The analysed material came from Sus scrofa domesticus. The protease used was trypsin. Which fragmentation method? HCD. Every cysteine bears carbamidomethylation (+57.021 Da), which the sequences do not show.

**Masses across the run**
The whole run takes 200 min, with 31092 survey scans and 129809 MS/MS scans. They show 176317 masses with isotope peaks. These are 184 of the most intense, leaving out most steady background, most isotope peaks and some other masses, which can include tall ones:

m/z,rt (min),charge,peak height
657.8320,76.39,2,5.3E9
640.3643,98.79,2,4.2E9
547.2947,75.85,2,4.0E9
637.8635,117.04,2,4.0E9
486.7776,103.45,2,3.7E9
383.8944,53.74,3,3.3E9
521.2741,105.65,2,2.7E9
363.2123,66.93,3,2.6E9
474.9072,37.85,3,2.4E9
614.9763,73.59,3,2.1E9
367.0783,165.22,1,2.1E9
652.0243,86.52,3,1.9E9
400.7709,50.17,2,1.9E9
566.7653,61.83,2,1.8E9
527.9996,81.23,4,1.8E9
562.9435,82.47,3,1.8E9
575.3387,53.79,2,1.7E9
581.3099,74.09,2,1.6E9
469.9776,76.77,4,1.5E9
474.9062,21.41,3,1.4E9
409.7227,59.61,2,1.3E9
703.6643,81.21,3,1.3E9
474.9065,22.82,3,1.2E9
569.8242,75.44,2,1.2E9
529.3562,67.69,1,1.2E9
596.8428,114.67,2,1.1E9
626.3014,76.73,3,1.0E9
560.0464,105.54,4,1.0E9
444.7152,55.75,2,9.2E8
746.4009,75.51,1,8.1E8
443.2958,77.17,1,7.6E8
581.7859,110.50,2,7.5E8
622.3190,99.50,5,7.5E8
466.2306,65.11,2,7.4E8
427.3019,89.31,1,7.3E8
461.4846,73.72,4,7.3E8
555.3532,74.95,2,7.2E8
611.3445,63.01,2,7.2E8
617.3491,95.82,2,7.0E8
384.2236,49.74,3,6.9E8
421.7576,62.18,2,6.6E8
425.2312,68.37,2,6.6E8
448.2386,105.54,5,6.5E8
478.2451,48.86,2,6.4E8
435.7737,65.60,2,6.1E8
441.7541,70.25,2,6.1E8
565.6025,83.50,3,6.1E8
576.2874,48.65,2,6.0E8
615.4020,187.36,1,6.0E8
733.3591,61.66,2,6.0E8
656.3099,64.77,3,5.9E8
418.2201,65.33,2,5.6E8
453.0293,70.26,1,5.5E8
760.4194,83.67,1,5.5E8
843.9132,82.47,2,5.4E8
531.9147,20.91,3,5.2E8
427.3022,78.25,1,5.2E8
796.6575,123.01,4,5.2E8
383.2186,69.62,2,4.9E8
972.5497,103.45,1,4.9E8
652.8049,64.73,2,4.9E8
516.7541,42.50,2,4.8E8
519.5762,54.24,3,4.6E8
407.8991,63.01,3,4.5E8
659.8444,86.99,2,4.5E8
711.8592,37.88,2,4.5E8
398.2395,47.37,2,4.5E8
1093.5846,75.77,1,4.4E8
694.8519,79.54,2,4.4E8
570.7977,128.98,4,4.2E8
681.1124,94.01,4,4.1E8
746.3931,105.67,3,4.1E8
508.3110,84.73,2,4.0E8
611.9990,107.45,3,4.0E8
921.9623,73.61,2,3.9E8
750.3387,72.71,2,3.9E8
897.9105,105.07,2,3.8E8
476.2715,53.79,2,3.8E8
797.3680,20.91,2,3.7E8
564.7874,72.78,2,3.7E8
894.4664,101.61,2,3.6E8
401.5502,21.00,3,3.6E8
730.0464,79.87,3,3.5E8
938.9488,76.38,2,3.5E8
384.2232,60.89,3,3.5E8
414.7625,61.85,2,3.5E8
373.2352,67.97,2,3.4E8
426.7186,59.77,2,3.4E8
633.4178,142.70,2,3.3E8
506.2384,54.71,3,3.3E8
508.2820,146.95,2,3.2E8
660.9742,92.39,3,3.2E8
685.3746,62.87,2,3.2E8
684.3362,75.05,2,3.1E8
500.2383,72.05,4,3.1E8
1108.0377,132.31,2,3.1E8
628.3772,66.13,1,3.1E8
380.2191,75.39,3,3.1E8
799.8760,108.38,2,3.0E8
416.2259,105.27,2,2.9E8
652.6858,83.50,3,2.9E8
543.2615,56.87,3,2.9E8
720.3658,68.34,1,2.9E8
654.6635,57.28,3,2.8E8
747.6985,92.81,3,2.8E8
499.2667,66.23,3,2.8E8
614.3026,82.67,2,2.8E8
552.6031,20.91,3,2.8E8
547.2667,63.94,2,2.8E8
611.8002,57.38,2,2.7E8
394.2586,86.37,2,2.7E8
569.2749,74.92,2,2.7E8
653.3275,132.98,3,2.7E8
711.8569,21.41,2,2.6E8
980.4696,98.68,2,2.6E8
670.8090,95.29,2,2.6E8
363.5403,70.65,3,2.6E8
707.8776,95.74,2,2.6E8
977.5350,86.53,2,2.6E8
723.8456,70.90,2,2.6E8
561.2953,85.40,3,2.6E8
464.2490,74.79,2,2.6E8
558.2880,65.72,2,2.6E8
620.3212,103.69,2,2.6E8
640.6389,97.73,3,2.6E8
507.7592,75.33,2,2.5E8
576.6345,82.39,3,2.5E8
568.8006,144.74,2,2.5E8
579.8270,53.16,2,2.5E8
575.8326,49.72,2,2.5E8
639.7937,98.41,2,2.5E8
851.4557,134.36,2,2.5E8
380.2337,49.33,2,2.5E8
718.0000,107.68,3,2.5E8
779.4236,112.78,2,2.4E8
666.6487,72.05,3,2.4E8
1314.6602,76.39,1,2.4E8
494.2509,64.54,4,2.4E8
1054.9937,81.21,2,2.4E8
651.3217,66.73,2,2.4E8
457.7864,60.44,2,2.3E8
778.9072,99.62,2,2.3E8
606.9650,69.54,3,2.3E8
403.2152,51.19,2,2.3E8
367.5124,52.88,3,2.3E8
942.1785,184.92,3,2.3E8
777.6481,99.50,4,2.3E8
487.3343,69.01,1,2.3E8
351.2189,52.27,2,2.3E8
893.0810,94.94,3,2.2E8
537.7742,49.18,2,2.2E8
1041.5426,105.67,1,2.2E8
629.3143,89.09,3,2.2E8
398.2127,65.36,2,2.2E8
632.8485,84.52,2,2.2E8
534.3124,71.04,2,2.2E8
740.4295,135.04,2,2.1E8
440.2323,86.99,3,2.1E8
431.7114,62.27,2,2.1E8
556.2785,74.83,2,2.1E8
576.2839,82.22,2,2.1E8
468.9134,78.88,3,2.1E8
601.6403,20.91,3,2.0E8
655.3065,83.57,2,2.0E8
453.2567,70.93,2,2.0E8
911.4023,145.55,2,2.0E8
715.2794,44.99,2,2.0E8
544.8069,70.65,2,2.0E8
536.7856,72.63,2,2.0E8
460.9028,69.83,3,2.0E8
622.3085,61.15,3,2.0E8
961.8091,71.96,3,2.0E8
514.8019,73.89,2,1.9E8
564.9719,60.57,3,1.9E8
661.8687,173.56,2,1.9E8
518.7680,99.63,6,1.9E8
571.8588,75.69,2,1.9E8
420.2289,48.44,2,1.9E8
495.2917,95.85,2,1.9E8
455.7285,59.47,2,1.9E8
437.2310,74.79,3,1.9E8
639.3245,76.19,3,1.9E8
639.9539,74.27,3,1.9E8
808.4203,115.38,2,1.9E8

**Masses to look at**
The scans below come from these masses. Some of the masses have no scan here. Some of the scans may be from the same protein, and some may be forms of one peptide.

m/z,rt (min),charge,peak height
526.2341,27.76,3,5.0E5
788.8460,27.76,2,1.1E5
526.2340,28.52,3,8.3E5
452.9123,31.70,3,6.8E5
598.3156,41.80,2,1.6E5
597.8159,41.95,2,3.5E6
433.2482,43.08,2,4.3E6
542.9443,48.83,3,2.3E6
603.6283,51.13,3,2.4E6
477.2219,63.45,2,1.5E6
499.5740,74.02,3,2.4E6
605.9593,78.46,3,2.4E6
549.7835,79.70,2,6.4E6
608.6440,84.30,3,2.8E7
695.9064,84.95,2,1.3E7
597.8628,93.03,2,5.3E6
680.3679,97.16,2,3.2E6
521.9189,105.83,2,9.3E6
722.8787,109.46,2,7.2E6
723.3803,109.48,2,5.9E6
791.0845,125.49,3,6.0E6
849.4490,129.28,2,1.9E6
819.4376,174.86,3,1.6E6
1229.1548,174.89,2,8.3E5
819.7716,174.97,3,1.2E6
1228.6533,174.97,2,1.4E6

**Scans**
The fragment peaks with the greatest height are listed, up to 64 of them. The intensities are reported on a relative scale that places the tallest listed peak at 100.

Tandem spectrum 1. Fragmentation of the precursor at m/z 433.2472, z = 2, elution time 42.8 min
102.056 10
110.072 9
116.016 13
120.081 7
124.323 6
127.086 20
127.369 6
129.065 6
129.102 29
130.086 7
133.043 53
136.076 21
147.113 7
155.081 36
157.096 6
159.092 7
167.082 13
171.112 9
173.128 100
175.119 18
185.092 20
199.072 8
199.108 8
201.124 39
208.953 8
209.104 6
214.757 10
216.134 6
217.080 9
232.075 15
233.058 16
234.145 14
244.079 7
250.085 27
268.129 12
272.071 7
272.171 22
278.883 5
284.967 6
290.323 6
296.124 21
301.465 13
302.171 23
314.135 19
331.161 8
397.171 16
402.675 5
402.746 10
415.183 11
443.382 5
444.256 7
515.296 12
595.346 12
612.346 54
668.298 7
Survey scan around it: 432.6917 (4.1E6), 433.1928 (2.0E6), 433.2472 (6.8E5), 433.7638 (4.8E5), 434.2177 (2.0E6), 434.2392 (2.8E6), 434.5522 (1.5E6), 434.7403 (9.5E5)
Peak identities: 175.12 [y1 +R] | 444.26 [y4 +APT] | 515.30 [y5 +A] | 612.35 [y6 +P] | 155.08 [b2 +GP] | 127.09 [a2]
Leading candidate: GPVPAAPTR - secure
Protein: Periaxin (PRX, A0A8D1Q964)

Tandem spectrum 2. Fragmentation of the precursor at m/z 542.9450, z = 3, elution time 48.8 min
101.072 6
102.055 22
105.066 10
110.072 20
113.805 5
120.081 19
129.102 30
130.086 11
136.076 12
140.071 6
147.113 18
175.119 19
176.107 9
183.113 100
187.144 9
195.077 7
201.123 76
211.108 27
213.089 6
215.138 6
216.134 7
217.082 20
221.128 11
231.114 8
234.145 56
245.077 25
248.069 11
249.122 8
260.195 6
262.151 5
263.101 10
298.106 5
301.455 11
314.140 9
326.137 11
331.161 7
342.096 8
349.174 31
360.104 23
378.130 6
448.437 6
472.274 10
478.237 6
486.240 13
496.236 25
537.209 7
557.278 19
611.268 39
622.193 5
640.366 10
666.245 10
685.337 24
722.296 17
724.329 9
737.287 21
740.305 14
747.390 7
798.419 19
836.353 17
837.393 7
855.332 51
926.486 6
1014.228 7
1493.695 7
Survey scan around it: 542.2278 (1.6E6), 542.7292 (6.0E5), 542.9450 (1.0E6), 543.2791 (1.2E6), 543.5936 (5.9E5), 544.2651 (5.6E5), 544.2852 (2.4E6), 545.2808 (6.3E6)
Peak identities: 175.12 [y1 +R] | 262.15 [y2 +S] | 486.24 [y4 +HS] | 557.28 [y5 +A] | 685.34 [y6 +Q] | 798.42 [y7 +L] | 926.49 [y8 +Q] | 213.09 [b2-H2O] | 102.06 [a1] | 101.07 [imm(Q)] | 110.07 [imm(H)]
Leading candidate: ETTLAANQLQAHSSR - secure
Protein: Alpha-mannosidase (A0A4X1UGI6)
Another precursor seems to contribute: EVDEDFDSK/2 at m/z 542.23, with 147.11 [y1] | 234.15 [y2] | 349.17 [y3] | 611.27 [y5] | 740.31 [y6] | 855.33 [y7]

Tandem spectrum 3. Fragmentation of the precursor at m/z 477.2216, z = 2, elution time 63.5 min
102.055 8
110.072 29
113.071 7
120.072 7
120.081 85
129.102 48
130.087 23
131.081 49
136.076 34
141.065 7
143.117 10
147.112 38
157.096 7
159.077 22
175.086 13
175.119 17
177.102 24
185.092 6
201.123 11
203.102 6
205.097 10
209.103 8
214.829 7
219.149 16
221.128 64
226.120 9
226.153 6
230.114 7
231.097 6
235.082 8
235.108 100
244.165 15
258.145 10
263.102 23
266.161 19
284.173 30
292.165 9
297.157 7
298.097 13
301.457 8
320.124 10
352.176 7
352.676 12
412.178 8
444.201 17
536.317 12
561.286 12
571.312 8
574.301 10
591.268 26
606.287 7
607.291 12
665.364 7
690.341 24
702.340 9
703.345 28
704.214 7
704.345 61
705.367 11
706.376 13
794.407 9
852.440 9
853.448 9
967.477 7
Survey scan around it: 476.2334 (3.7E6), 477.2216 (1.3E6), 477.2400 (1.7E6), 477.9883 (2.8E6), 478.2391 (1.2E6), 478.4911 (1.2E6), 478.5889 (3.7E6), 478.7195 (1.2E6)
Peak identities: 147.11 [y1 +K] | 284.17 [y2 +H] | 444.20 [y3 +C] | 591.27 [y4 +F] | 690.34 [y5 +V] | 263.10 [b2 +DF] | 129.10 [y1-H2O] | 130.09 [y1-NH3] | 266.16 [y2-H2O] | 235.11 [a2] | 110.07 [imm(H)] | 120.08 [imm(F)]
Leading candidate: DFVFCHK with an M+1 precursor - secure
Protein: Alpha-mannosidase (A0A4X1UGI6)

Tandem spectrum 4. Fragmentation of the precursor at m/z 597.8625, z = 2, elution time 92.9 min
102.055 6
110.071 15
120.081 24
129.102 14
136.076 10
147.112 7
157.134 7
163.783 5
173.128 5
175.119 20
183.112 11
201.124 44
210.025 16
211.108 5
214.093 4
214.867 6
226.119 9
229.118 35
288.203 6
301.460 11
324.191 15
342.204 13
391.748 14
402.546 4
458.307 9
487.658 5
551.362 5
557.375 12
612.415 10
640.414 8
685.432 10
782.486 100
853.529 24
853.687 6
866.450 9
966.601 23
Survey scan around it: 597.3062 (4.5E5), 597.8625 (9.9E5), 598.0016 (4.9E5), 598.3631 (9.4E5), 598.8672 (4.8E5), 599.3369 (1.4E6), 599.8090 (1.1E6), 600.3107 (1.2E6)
Peak identities: 175.12 [y1 +R] | 458.31 [y4 +VLA] | 557.38 [y5 +V] | 685.43 [y6 +Q] | 782.49 [y7 +P] | 391.75 [y7++] | 853.53 [y8 +A] | 966.60 [y9 +L] | 229.12 [b2 +EV] | 342.20 [b3 +L] | 211.11 [b2-H2O] | 324.19 [b3-H2O] | 102.06 [a1] | 201.12 [a2] | 226.12 [internal PQ]
Leading candidate: EVLAPQVVLAR - secure
Protein: Alpha-mannosidase (A0A4X1UGI6)

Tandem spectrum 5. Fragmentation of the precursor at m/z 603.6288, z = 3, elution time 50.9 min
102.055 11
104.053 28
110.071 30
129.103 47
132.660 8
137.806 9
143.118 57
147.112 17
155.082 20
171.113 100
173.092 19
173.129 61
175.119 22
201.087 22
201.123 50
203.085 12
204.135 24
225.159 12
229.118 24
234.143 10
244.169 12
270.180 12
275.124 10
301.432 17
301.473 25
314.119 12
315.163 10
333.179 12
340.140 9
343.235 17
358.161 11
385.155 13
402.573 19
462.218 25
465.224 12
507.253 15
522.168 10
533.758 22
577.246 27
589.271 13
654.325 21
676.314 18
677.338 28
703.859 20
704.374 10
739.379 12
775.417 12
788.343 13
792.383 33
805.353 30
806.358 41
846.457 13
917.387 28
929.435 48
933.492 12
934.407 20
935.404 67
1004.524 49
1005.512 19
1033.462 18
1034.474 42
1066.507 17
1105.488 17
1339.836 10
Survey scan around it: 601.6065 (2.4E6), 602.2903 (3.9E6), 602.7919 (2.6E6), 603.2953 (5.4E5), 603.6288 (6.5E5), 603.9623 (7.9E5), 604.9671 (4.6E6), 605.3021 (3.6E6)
Peak identities: 175.12 [y1 +R] | 507.25 [y5] | 792.38 [y8 +DAV] | 929.44 [y9 +H] | 465.22 [y9++] | 1066.51 [y10 +H] | 533.76 [y10++] | 654.33 [y12++ +LQ] | 703.86 [y13++ +V] | 739.38 [y14++ +A] | 201.09 [b2 +EA] | 589.27 [y11-NH3++] | 314.12 [b3-H2O] | 385.16 [b4-H2O] | 102.06 [a1] | 173.09 [a2] | 104.05 [imm(M)] | 110.07 [imm(H)]
Leading candidate: EAMAVLQHHDAVSGTSR - secure
Protein: Alpha-mannosidase (A0A4X1UGI6)
Another precursor seems to contribute: VAVEEVDEEGK/2 at m/z 602.29, with 147.11 [y1] | 171.11 [b2] | 204.14 [y2] | 270.18 [b3] | 333.18 [y3] | 462.22 [y4] | 577.25 [y5] | 676.31 [y6] | 805.35 [y7] | 1033.46 [y9]

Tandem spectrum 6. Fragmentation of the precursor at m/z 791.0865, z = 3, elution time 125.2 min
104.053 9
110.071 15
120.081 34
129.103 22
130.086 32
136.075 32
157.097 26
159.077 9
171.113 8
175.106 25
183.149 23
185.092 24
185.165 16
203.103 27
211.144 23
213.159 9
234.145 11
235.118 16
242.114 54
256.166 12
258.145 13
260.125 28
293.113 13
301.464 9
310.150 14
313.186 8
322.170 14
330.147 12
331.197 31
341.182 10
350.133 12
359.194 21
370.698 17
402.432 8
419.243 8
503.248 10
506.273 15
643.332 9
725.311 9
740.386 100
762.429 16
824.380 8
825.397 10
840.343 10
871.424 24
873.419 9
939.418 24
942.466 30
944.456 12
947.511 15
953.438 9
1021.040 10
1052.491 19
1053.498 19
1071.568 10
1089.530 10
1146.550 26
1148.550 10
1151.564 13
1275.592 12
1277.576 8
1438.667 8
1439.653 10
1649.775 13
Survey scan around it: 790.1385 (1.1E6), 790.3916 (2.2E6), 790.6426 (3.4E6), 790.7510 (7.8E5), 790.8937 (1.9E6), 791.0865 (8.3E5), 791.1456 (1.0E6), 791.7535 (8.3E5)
Peak identities: 234.15 [y2 +SK] | 947.51 [y18++] | 1021.04 [y19++ +F] | 1071.57 [y20++ +T] | 330.15 [b3 +MPT] | 129.10 [y1-H2O] | 130.09 [y1-NH3] | 258.15 [y5-H2O++] | 104.05 [imm(M)] | 120.08 [imm(F)]
Leading candidate: MPTFGLSLLEPRPTAPEAVESK with an M+1 precursor - uncertain
Protein: Periaxin (PRX, A0A8D1Q964), if the peptide is right

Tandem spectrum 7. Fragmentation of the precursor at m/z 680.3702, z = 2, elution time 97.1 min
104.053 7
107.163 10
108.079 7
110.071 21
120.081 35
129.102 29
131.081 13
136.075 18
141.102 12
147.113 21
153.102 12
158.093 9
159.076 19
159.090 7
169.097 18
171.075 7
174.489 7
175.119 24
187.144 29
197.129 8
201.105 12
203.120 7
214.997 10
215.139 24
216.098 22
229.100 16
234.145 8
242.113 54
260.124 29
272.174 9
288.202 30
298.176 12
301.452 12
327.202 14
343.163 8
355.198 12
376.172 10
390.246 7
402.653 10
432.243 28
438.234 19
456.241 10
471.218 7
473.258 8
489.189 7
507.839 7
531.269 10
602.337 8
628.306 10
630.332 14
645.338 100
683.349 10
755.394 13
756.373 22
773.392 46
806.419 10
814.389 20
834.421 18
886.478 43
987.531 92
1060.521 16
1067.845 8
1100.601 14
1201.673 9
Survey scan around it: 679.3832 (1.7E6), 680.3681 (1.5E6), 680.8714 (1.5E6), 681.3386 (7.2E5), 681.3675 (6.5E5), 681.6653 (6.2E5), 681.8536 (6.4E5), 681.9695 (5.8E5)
Peak identities: 175.12 [y1 +R] | 288.20 [y2 +I] | 645.34 [y5 +PME] | 773.39 [y6 +Q] | 886.48 [y7 +L] | 987.53 [y8 +T] | 1100.60 [y9 +I] | 1201.67 [y10 +T] | 159.08 [b2 +SA] | 260.12 [b3 +T] | 158.09 [y1-NH3] | 628.31 [y5-NH3] | 755.39 [y6-H2O] | 756.37 [y6-NH3] | 242.11 [b3-H2O] | 355.20 [b4-H2O] | 456.24 [b5-H2O] | 131.08 [a2] | 187.14 [internal TI-CO] | 197.13 [internal TI-H2O] | 201.11 [internal PM-CO] | 215.14 [internal TI] | 229.10 [internal PM] | 104.05 [imm(M)]
Leading candidate: SATITLQPMEIR - secure
Protein: Alpha-mannosidase (A0A4X1UGI6)

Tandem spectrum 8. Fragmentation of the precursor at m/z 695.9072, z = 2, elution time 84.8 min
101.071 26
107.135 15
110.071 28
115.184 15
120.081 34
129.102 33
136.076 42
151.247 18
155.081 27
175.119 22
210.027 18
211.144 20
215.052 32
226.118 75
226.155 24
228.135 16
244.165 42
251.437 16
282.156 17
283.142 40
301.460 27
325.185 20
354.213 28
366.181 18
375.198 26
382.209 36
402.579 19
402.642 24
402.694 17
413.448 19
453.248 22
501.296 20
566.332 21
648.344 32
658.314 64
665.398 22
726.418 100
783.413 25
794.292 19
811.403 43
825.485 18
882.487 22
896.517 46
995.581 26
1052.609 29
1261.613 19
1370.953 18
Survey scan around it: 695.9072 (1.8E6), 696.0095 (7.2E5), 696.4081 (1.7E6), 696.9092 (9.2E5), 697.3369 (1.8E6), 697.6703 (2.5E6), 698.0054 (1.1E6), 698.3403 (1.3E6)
Peak identities: 244.17 [y2 +PK] | 501.30 [y5 +VSA] | 726.42 [y7 +PQ] | 825.49 [y8 +V] | 896.52 [y9 +A] | 995.58 [y10 +V] | 1052.61 [y11 +G] | 211.14 [b2 +LP] | 566.33 [b7] | 665.40 [b8 +V] | 129.10 [y1-H2O] | 226.16 [y2-H2O] | 226.12 [internal PGA] | 228.14 [internal AGV] | 283.14 [internal PGAG] | 325.19 [internal VPQ] | 382.21 [internal PGAGV] | 453.25 [internal PGAGVA] | 101.07 [imm(Q)]
Leading candidate: LPGAGVAVPQVSAPK - secure
Protein: Periaxin (PRX, A0A8D1Q964)

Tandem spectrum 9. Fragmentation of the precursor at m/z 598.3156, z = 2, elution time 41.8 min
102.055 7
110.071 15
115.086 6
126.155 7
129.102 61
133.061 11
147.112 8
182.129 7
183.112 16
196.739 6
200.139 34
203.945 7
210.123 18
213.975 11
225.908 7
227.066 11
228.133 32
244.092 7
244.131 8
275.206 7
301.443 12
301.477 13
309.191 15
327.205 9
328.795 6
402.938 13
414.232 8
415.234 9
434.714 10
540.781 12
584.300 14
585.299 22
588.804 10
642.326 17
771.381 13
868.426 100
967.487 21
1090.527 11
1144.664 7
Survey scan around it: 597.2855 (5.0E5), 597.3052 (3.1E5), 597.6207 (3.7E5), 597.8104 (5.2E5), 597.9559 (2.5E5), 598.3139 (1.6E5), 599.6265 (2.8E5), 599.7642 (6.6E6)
Peak identities: 585.30 [y6] | 642.33 [y7 +G] | 771.38 [y8 +E] | 868.43 [y9 +P] | 434.71 [y9++] | 967.49 [y10 +V] | 228.13 [b2 +QV] | 327.21 [b3 +V] | 210.12 [b2-H2O] | 309.19 [b3-H2O] | 200.14 [a2] | 588.80 [prec-H2O++] | 102.06 [imm(E)]
Leading candidate: QVVPEGQAGGPR with an M+1 precursor - probable
Protein: a variant or close relative of Periaxin (PRX, A0A8D1Q964)

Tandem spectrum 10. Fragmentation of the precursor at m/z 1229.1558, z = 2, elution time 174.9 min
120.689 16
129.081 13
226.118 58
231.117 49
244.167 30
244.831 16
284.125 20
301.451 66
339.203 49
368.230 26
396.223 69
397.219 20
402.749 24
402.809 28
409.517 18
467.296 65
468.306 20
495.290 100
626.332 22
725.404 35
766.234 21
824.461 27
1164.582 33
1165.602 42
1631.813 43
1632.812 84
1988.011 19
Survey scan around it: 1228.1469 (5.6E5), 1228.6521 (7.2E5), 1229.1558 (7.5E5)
Peak identities: 244.17 [y2 +PK] | 1164.58 [y10] | 1631.81 [y15] | 231.12 [b2 +MV] | 725.40 [b8] | 824.46 [b9 +V] | 226.12 [internal PGA] | 284.13 [internal PAD] | 339.20 [internal PGAL] | 396.22 [internal PGALG] | 495.29 [internal PGALGV] | 1632.81 [y15 isotope]
Leading candidate: MVVPGALGVPADLAPVDVEFSFPK with an M+2 precursor - uncertain
Protein: Periaxin (PRX, A0A8D1Q964), if the peptide is right

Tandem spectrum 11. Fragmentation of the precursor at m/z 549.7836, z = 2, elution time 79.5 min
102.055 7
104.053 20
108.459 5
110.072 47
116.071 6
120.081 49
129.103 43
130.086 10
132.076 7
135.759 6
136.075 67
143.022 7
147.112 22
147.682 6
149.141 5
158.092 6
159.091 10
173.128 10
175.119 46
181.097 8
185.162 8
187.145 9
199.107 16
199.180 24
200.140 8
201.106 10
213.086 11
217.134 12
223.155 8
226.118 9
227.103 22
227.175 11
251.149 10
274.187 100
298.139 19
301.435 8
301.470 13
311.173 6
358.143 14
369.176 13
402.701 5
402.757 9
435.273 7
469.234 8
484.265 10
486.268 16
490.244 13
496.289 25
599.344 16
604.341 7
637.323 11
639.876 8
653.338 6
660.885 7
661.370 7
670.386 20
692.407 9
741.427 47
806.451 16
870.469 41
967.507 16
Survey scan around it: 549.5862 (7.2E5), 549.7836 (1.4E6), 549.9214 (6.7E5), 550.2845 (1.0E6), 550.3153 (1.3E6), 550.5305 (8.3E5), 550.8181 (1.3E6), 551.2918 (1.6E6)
Peak identities: 175.12 [y1 +R] | 274.19 [y2 +V] | 486.27 [y4 +PD] | 599.34 [y5 +L] | 670.39 [y6 +A] | 741.43 [y7 +A] | 870.47 [y8 +E] | 967.51 [y9 +P] | 484.27 [y9++] | 358.14 [b3 +MPE] | 158.09 [y1-NH3] | 469.23 [y4-NH3] | 201.11 [a2] | 298.14 [internal PEA] | 369.18 [internal PEAA] | 102.06 [imm(E)] | 104.05 [imm(M)]
Leading candidate: MPEAALPDVR - secure
Protein: Periaxin (PRX, A0A8D1Q964)

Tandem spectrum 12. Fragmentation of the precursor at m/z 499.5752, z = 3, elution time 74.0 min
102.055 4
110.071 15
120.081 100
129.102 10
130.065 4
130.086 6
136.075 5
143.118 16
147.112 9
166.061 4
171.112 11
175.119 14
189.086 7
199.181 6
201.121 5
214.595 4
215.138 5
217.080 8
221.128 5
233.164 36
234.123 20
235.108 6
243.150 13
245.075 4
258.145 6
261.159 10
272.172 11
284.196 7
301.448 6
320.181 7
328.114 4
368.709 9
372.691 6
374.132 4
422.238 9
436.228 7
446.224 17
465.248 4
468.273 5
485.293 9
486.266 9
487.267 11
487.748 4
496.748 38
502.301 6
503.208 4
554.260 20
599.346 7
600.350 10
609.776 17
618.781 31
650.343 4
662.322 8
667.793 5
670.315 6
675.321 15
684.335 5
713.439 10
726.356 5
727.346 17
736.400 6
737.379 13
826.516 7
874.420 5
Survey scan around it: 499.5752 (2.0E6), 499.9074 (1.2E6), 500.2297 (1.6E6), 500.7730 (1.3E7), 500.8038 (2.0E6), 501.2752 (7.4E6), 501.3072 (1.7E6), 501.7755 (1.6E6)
Peak identities: 175.12 [y1 +R] | 272.17 [y2 +P] | 485.29 [y4 +GR] | 243.15 [y4++] | 372.69 [y7++ +GSD] | 446.22 [y8++ +F] | 496.75 [y9++ +T] | 554.26 [y10++ +D] | 618.78 [y11++ +E] | 675.32 [y12++ +L] | 261.16 [b2 +FL] | 726.36 [y7-H2O] | 727.35 [y7-NH3] | 874.42 [y8-NH3] | 609.78 [y11-H2O++] | 233.16 [a2] | 189.09 [internal DT-CO] | 217.08 [internal DT] | 245.08 [internal ED] | 102.06 [imm(E)] | 120.08 [imm(F)]
Leading candidate: FLEDTFGSDGRPR - secure
Protein: Alpha-mannosidase (A0A4X1UGI6)

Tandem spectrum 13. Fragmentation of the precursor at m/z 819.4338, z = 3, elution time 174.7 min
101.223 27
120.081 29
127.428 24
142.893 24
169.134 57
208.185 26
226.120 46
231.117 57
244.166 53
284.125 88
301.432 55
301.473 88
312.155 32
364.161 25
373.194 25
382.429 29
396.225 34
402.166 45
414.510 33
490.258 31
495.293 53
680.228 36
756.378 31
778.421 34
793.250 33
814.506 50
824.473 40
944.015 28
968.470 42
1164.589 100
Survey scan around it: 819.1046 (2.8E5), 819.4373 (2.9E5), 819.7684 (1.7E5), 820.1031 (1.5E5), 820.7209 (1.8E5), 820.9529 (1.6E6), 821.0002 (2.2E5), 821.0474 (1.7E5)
Peak identities: 244.17 [y2 +PK] | 968.47 [y8] | 1164.59 [y10 +PV] | 231.12 [b2 +MV] | 824.47 [b9] | 226.12 [internal PGA] | 284.13 [internal PAD] | 312.16 [internal PVD] | 396.23 [internal PGALG] | 495.29 [internal PGALGV] | 120.08 [imm(F)]
Leading candidate: MVVPGALGVPADLAPVDVEFSFPK with an M+1 precursor - uncertain
Protein: Periaxin (PRX, A0A8D1Q964), if the peptide is right

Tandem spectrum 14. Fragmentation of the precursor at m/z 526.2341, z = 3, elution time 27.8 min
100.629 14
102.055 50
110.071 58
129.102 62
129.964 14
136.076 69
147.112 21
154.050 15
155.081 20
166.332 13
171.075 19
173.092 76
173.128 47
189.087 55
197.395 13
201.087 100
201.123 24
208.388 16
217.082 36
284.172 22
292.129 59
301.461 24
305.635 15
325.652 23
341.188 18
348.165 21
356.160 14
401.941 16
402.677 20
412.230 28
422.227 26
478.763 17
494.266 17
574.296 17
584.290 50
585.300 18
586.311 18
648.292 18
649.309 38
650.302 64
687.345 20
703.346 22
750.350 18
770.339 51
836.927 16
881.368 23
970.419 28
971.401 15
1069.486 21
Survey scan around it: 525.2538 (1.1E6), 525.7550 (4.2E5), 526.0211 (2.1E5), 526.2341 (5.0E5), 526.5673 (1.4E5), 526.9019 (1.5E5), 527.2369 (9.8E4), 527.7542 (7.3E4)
Peak identities: 147.11 [y1 +K] | 284.17 [y2 +H] | 341.19 [y3 +G] | 412.23 [y4 +A] | 770.34 [y8] | 970.42 [y10 +AE] | 1069.49 [y11 +V] | 217.08 [b2 +SE] | 129.10 [y1-H2O] | 348.17 [y7-H2O++] | 881.37 [y9-H2O] | 189.09 [a2] | 102.06 [imm(E)] | 110.07 [imm(H)] | 136.08 [imm(Y)]
Leading candidate: SEYQVAEGEGDAGHK - secure
Protein: a variant or close relative of Periaxin (PRX, A0A8D1Q964)

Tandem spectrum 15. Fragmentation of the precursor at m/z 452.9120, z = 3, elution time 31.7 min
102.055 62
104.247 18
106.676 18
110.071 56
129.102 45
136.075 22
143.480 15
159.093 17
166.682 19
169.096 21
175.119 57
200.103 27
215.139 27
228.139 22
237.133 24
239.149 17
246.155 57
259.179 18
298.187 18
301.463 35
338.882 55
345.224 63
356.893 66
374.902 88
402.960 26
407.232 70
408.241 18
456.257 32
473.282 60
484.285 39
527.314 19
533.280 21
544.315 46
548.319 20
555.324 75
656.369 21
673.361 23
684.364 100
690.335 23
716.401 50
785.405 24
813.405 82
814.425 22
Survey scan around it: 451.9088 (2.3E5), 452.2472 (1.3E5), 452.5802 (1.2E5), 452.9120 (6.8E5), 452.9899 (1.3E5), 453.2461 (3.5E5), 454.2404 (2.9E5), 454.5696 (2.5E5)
Peak identities: 175.12 [y1 +R] | 246.16 [y2 +A] | 345.22 [y3 +V] | 473.28 [y4 +Q] | 544.32 [y5 +A] | 673.36 [y6 +E] | 484.29 [b4] | 555.32 [b5 +A] | 684.36 [b6 +E] | 813.41 [b7 +E] | 456.26 [y4-NH3] | 239.15 [b2-NH3] | 656.37 [a6] | 102.06 [imm(E)]
Leading candidate: VREVAEEAQVAR - secure
Protein: Periaxin (PRX, A0A8D1Q964)

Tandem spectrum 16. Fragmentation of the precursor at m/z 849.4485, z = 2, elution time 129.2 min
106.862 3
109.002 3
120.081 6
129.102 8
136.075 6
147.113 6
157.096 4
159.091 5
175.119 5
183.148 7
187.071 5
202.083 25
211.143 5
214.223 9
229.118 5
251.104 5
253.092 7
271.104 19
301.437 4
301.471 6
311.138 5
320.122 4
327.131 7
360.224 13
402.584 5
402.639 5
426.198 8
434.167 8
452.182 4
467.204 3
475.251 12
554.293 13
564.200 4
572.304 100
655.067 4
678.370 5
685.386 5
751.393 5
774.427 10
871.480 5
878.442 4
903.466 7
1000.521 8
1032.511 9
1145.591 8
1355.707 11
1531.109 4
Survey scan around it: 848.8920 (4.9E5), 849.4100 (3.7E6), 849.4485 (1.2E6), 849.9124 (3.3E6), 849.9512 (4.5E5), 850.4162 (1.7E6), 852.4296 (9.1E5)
Peak identities: 175.12 [y1 +R] | 774.43 [y7] | 903.47 [y8 +E] | 1032.51 [y9 +E] | 1145.59 [y10 +L] | 678.37 [y12++ +PL] | 157.10 [b2 +GV] | 129.10 [a2] | 159.09 [imm(W)]
Leading candidate: GVGEPLLEEGSGLWVR - probable
Protein: Alpha-mannosidase (A0A4X1UGI6)

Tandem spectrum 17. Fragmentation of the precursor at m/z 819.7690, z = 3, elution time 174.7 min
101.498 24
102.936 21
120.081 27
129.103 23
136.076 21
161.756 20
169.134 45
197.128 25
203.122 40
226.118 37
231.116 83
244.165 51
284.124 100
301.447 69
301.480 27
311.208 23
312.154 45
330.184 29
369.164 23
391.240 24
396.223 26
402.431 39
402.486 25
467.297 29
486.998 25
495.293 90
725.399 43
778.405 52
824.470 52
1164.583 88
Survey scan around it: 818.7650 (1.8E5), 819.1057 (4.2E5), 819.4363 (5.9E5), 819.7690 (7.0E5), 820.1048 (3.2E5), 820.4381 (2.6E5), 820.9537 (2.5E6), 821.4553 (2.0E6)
Peak identities: 244.17 [y2 +PK] | 1164.58 [y10] | 231.12 [b2 +MV] | 330.18 [b3 +V] | 725.40 [b8] | 824.47 [b9 +V] | 129.10 [y1-H2O] | 203.12 [a2] | 226.12 [internal PGA] | 284.12 [internal PAD] | 312.15 [internal PVD] | 396.22 [internal PGALG] | 495.29 [internal PGALGV] | 120.08 [imm(F)]
Leading candidate: MVVPGALGVPADLAPVDVEFSFPK with an M+2 precursor - probable
Protein: Periaxin (PRX, A0A8D1Q964)

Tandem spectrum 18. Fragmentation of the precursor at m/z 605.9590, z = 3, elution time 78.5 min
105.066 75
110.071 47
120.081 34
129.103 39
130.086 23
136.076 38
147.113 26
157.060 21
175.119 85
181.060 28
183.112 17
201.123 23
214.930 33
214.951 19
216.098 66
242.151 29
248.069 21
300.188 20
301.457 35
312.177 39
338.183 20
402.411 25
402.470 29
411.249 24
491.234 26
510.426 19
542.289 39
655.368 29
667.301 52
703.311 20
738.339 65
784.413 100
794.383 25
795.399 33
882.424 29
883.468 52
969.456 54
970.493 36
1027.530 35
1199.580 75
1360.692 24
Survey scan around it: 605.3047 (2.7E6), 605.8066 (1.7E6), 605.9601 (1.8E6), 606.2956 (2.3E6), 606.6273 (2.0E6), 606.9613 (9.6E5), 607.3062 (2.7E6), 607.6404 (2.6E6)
Peak identities: 175.12 [y1 +R] | 312.18 [y2 +H] | 411.25 [y3 +V] | 542.29 [y4 +M] | 655.37 [y5 +L] | 784.41 [y6 +E] | 883.47 [y7 +V] | 1027.53 [y9 +GS] | 1199.58 [y11 +GD] | 216.10 [b2 +SQ] | 110.07 [imm(H)]
Leading candidate: SQGGSSLGDGSVELMVHR - secure
Protein: Alpha-mannosidase (A0A4X1UGI6)

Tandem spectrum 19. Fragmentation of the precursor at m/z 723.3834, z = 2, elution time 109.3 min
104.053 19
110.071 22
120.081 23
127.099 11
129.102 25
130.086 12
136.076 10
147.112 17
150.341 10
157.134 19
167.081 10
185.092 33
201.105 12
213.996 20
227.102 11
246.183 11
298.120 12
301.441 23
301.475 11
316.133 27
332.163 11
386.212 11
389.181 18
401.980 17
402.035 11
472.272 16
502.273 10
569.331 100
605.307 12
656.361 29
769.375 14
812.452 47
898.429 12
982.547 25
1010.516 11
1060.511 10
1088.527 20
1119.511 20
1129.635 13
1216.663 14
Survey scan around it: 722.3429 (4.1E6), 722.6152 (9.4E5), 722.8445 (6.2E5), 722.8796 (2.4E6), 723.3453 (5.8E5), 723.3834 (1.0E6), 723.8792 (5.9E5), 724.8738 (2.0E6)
Peak identities: 147.11 [y1 +K] | 246.18 [y2 +V] | 472.27 [y4 +PE] | 569.33 [y5 +P] | 656.36 [y6 +S] | 812.45 [y8 +GV] | 982.55 [y10 +GI] | 1129.64 [y11 +F] | 1216.66 [y12 +S] | 316.13 [b3 +MPS] | 129.10 [y1-H2O] | 130.09 [y1-NH3] | 298.12 [b3-H2O] | 201.11 [a2] | 167.08 [internal PS-H2O] | 185.09 [internal PS] | 227.10 [internal PE] | 332.16 [internal PSF] | 389.18 [internal PSFG] | 104.05 [imm(M)] | 120.08 [imm(F)]
Leading candidate: MPSFGIGVSPPEVK with an M+1 precursor - secure
Protein: Periaxin (PRX, A0A8D1Q964)

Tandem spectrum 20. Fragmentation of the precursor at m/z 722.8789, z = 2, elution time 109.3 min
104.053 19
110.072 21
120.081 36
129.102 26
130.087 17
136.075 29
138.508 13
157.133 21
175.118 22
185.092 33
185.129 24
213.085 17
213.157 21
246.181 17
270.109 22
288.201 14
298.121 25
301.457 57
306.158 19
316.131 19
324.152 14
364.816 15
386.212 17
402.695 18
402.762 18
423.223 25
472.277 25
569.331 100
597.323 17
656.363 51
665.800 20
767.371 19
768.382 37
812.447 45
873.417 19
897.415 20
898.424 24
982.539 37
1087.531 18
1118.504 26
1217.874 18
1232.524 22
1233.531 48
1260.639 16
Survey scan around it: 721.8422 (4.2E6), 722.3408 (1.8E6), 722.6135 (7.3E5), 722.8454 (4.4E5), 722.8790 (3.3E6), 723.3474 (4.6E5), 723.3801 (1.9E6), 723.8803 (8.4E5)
Peak identities: 246.18 [y2 +VK] | 472.28 [y4 +PE] | 569.33 [y5 +P] | 656.36 [y6 +S] | 812.45 [y8 +GV] | 982.54 [y10 +GI] | 316.13 [b3 +MPS] | 129.10 [y1-H2O] | 130.09 [y1-NH3] | 298.12 [b3-H2O] | 423.22 [internal PPEV] | 104.05 [imm(M)] | 120.08 [imm(F)]
Leading candidate: MPSFGIGVSPPEVK - secure
Protein: Periaxin (PRX, A0A8D1Q964)

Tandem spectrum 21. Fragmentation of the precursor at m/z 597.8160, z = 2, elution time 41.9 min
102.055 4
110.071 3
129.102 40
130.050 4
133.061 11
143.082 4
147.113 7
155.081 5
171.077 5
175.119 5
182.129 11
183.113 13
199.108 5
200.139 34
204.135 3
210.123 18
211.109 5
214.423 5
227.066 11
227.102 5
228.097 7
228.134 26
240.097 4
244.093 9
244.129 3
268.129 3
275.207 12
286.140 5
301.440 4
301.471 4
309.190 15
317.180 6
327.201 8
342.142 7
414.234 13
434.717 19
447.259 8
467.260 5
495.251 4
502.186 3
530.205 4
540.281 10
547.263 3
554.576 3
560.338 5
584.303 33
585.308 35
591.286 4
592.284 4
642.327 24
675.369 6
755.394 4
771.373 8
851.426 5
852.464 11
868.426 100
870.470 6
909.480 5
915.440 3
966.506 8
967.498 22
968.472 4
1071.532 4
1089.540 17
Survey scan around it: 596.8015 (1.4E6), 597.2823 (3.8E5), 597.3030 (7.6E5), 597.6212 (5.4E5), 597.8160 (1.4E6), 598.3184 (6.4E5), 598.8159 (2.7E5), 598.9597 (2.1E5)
Peak identities: 175.12 [y1 +R] | 585.31 [y6] | 642.33 [y7 +G] | 771.37 [y8 +E] | 868.43 [y9 +P] | 434.72 [y9++] | 967.50 [y10 +V] | 228.13 [b2 +QV] | 327.20 [b3 +V] | 210.12 [b2-H2O] | 211.11 [b2-NH3] | 309.19 [b3-H2O] | 200.14 [a2] | 155.08 [internal GP] | 199.11 [internal PE-CO] | 227.10 [internal PE] | 102.06 [imm(E)]
Leading candidate: QVVPEGQAGGPR - secure
Protein: a variant or close relative of Periaxin (PRX, A0A8D1Q964)

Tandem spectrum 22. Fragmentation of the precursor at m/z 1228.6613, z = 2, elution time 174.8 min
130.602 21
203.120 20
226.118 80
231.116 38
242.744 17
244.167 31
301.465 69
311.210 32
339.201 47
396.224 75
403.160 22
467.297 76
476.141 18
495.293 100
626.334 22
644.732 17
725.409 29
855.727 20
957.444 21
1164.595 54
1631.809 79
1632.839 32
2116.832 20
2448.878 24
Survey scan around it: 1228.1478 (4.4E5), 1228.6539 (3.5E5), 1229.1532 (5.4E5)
Peak identities: 244.17 [y2 +PK] | 1164.60 [y10] | 1631.81 [y15] | 231.12 [b2 +MV] | 725.41 [b8] | 203.12 [a2] | 226.12 [internal PGA] | 339.20 [internal PGAL] | 396.22 [internal PGALG] | 495.29 [internal PGALGV]
Leading candidate: MVVPGALGVPADLAPVDVEFSFPK with an M+1 precursor - uncertain
Protein: Periaxin (PRX, A0A8D1Q964), if the peptide is right

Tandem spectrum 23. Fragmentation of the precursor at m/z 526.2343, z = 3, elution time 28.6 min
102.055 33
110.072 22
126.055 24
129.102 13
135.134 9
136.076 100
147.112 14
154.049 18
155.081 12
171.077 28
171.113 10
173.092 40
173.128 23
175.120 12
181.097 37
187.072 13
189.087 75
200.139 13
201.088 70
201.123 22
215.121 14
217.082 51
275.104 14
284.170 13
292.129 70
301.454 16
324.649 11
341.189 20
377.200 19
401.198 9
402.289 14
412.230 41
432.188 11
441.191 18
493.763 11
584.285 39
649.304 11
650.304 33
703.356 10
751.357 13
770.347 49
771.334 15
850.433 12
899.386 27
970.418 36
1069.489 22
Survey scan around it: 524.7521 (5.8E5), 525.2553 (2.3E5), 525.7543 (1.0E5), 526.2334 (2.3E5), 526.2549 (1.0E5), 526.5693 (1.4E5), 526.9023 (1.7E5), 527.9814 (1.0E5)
Same precursor as scan 14. The peaks in common include that scan's b2, y1, y2, y3, y4, y8, y10 and y11.
Peak identities: 147.11 [y1 +K] | 284.17 [y2 +H] | 341.19 [y3 +G] | 412.23 [y4 +A] | 584.29 [y6 +GD] | 770.35 [y8 +GE] | 899.39 [y9 +E] | 970.42 [y10 +A] | 1069.49 [y11 +V] | 217.08 [b2 +SE] | 129.10 [y1-H2O] | 441.19 [y9-H2O++] | 189.09 [a2] | 171.11 [internal VA] | 173.09 [internal AE-CO] | 187.07 [internal EG] | 201.09 [internal AE] | 292.13 [internal YQ] | 102.06 [imm(E)] | 110.07 [imm(H)] | 136.08 [imm(Y)]
Leading candidate: SEYQVAEGEGDAGHK - secure
Protein: a variant or close relative of Periaxin (PRX, A0A8D1Q964)

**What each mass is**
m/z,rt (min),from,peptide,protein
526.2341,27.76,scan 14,SEYQVAEGEGDAGHK,a variant or close relative of PRX
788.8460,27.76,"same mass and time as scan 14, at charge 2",SEYQVAEGEGDAGHK,a variant or close relative of PRX
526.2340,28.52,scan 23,SEYQVAEGEGDAGHK,a variant or close relative of PRX
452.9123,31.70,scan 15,VREVAEEAQVAR,PRX
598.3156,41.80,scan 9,QVVPEGQAGGPR with an M+1 precursor,a variant or close relative of PRX
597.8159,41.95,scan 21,QVVPEGQAGGPR,a variant or close relative of PRX
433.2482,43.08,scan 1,GPVPAAPTR,PRX
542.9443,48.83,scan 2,ETTLAANQLQAHSSR,Alpha-mannosidase (A0A4X1UGI6)
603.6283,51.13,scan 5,EAMAVLQHHDAVSGTSR,Alpha-mannosidase (A0A4X1UGI6)
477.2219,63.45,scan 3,DFVFCHK with an M+1 precursor,Alpha-mannosidase (A0A4X1UGI6)
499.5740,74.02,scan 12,FLEDTFGSDGRPR,Alpha-mannosidase (A0A4X1UGI6)
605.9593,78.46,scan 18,SQGGSSLGDGSVELMVHR,Alpha-mannosidase (A0A4X1UGI6)
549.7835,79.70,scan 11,MPEAALPDVR,PRX
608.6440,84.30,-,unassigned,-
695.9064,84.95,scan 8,LPGAGVAVPQVSAPK,PRX
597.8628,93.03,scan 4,EVLAPQVVLAR,Alpha-mannosidase (A0A4X1UGI6)
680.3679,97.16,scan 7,SATITLQPMEIR,Alpha-mannosidase (A0A4X1UGI6)
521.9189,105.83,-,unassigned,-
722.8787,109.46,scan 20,MPSFGIGVSPPEVK,PRX
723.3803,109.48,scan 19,MPSFGIGVSPPEVK with an M+1 precursor,PRX
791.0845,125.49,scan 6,MPTFGLSLLEPRPTAPEAVESK with an M+1 precursor (uncertain),"PRX, if the peptide is right"
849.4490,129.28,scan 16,GVGEPLLEEGSGLWVR,Alpha-mannosidase (A0A4X1UGI6)
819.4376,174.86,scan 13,MVVPGALGVPADLAPVDVEFSFPK with an M+1 precursor (uncertain),"PRX, if the peptide is right"
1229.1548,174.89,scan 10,MVVPGALGVPADLAPVDVEFSFPK with an M+2 precursor (uncertain),"PRX, if the peptide is right"
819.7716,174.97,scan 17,MVVPGALGVPADLAPVDVEFSFPK with an M+2 precursor,PRX
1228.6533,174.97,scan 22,MVVPGALGVPADLAPVDVEFSFPK with an M+1 precursor (uncertain),"PRX, if the peptide is right"

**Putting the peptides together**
- Scans 1, 8, 9, 11, 14, 15, 17, 19, 20, 21 and 23: 8 peptides of Periaxin (PRX, A0A8D1Q964) or of its close relatives. Scans 6, 10, 13 and 22 may belong here too.
- Scans 2, 3, 4, 5, 7, 12, 16 and 18: 8 peptides of Alpha-mannosidase (A0A4X1UGI6). These scans cover residues 179-191, 440-456, 491-497, 796-813, 822-837, 861-871, 951-965 and 985-996 of its 1008 residues.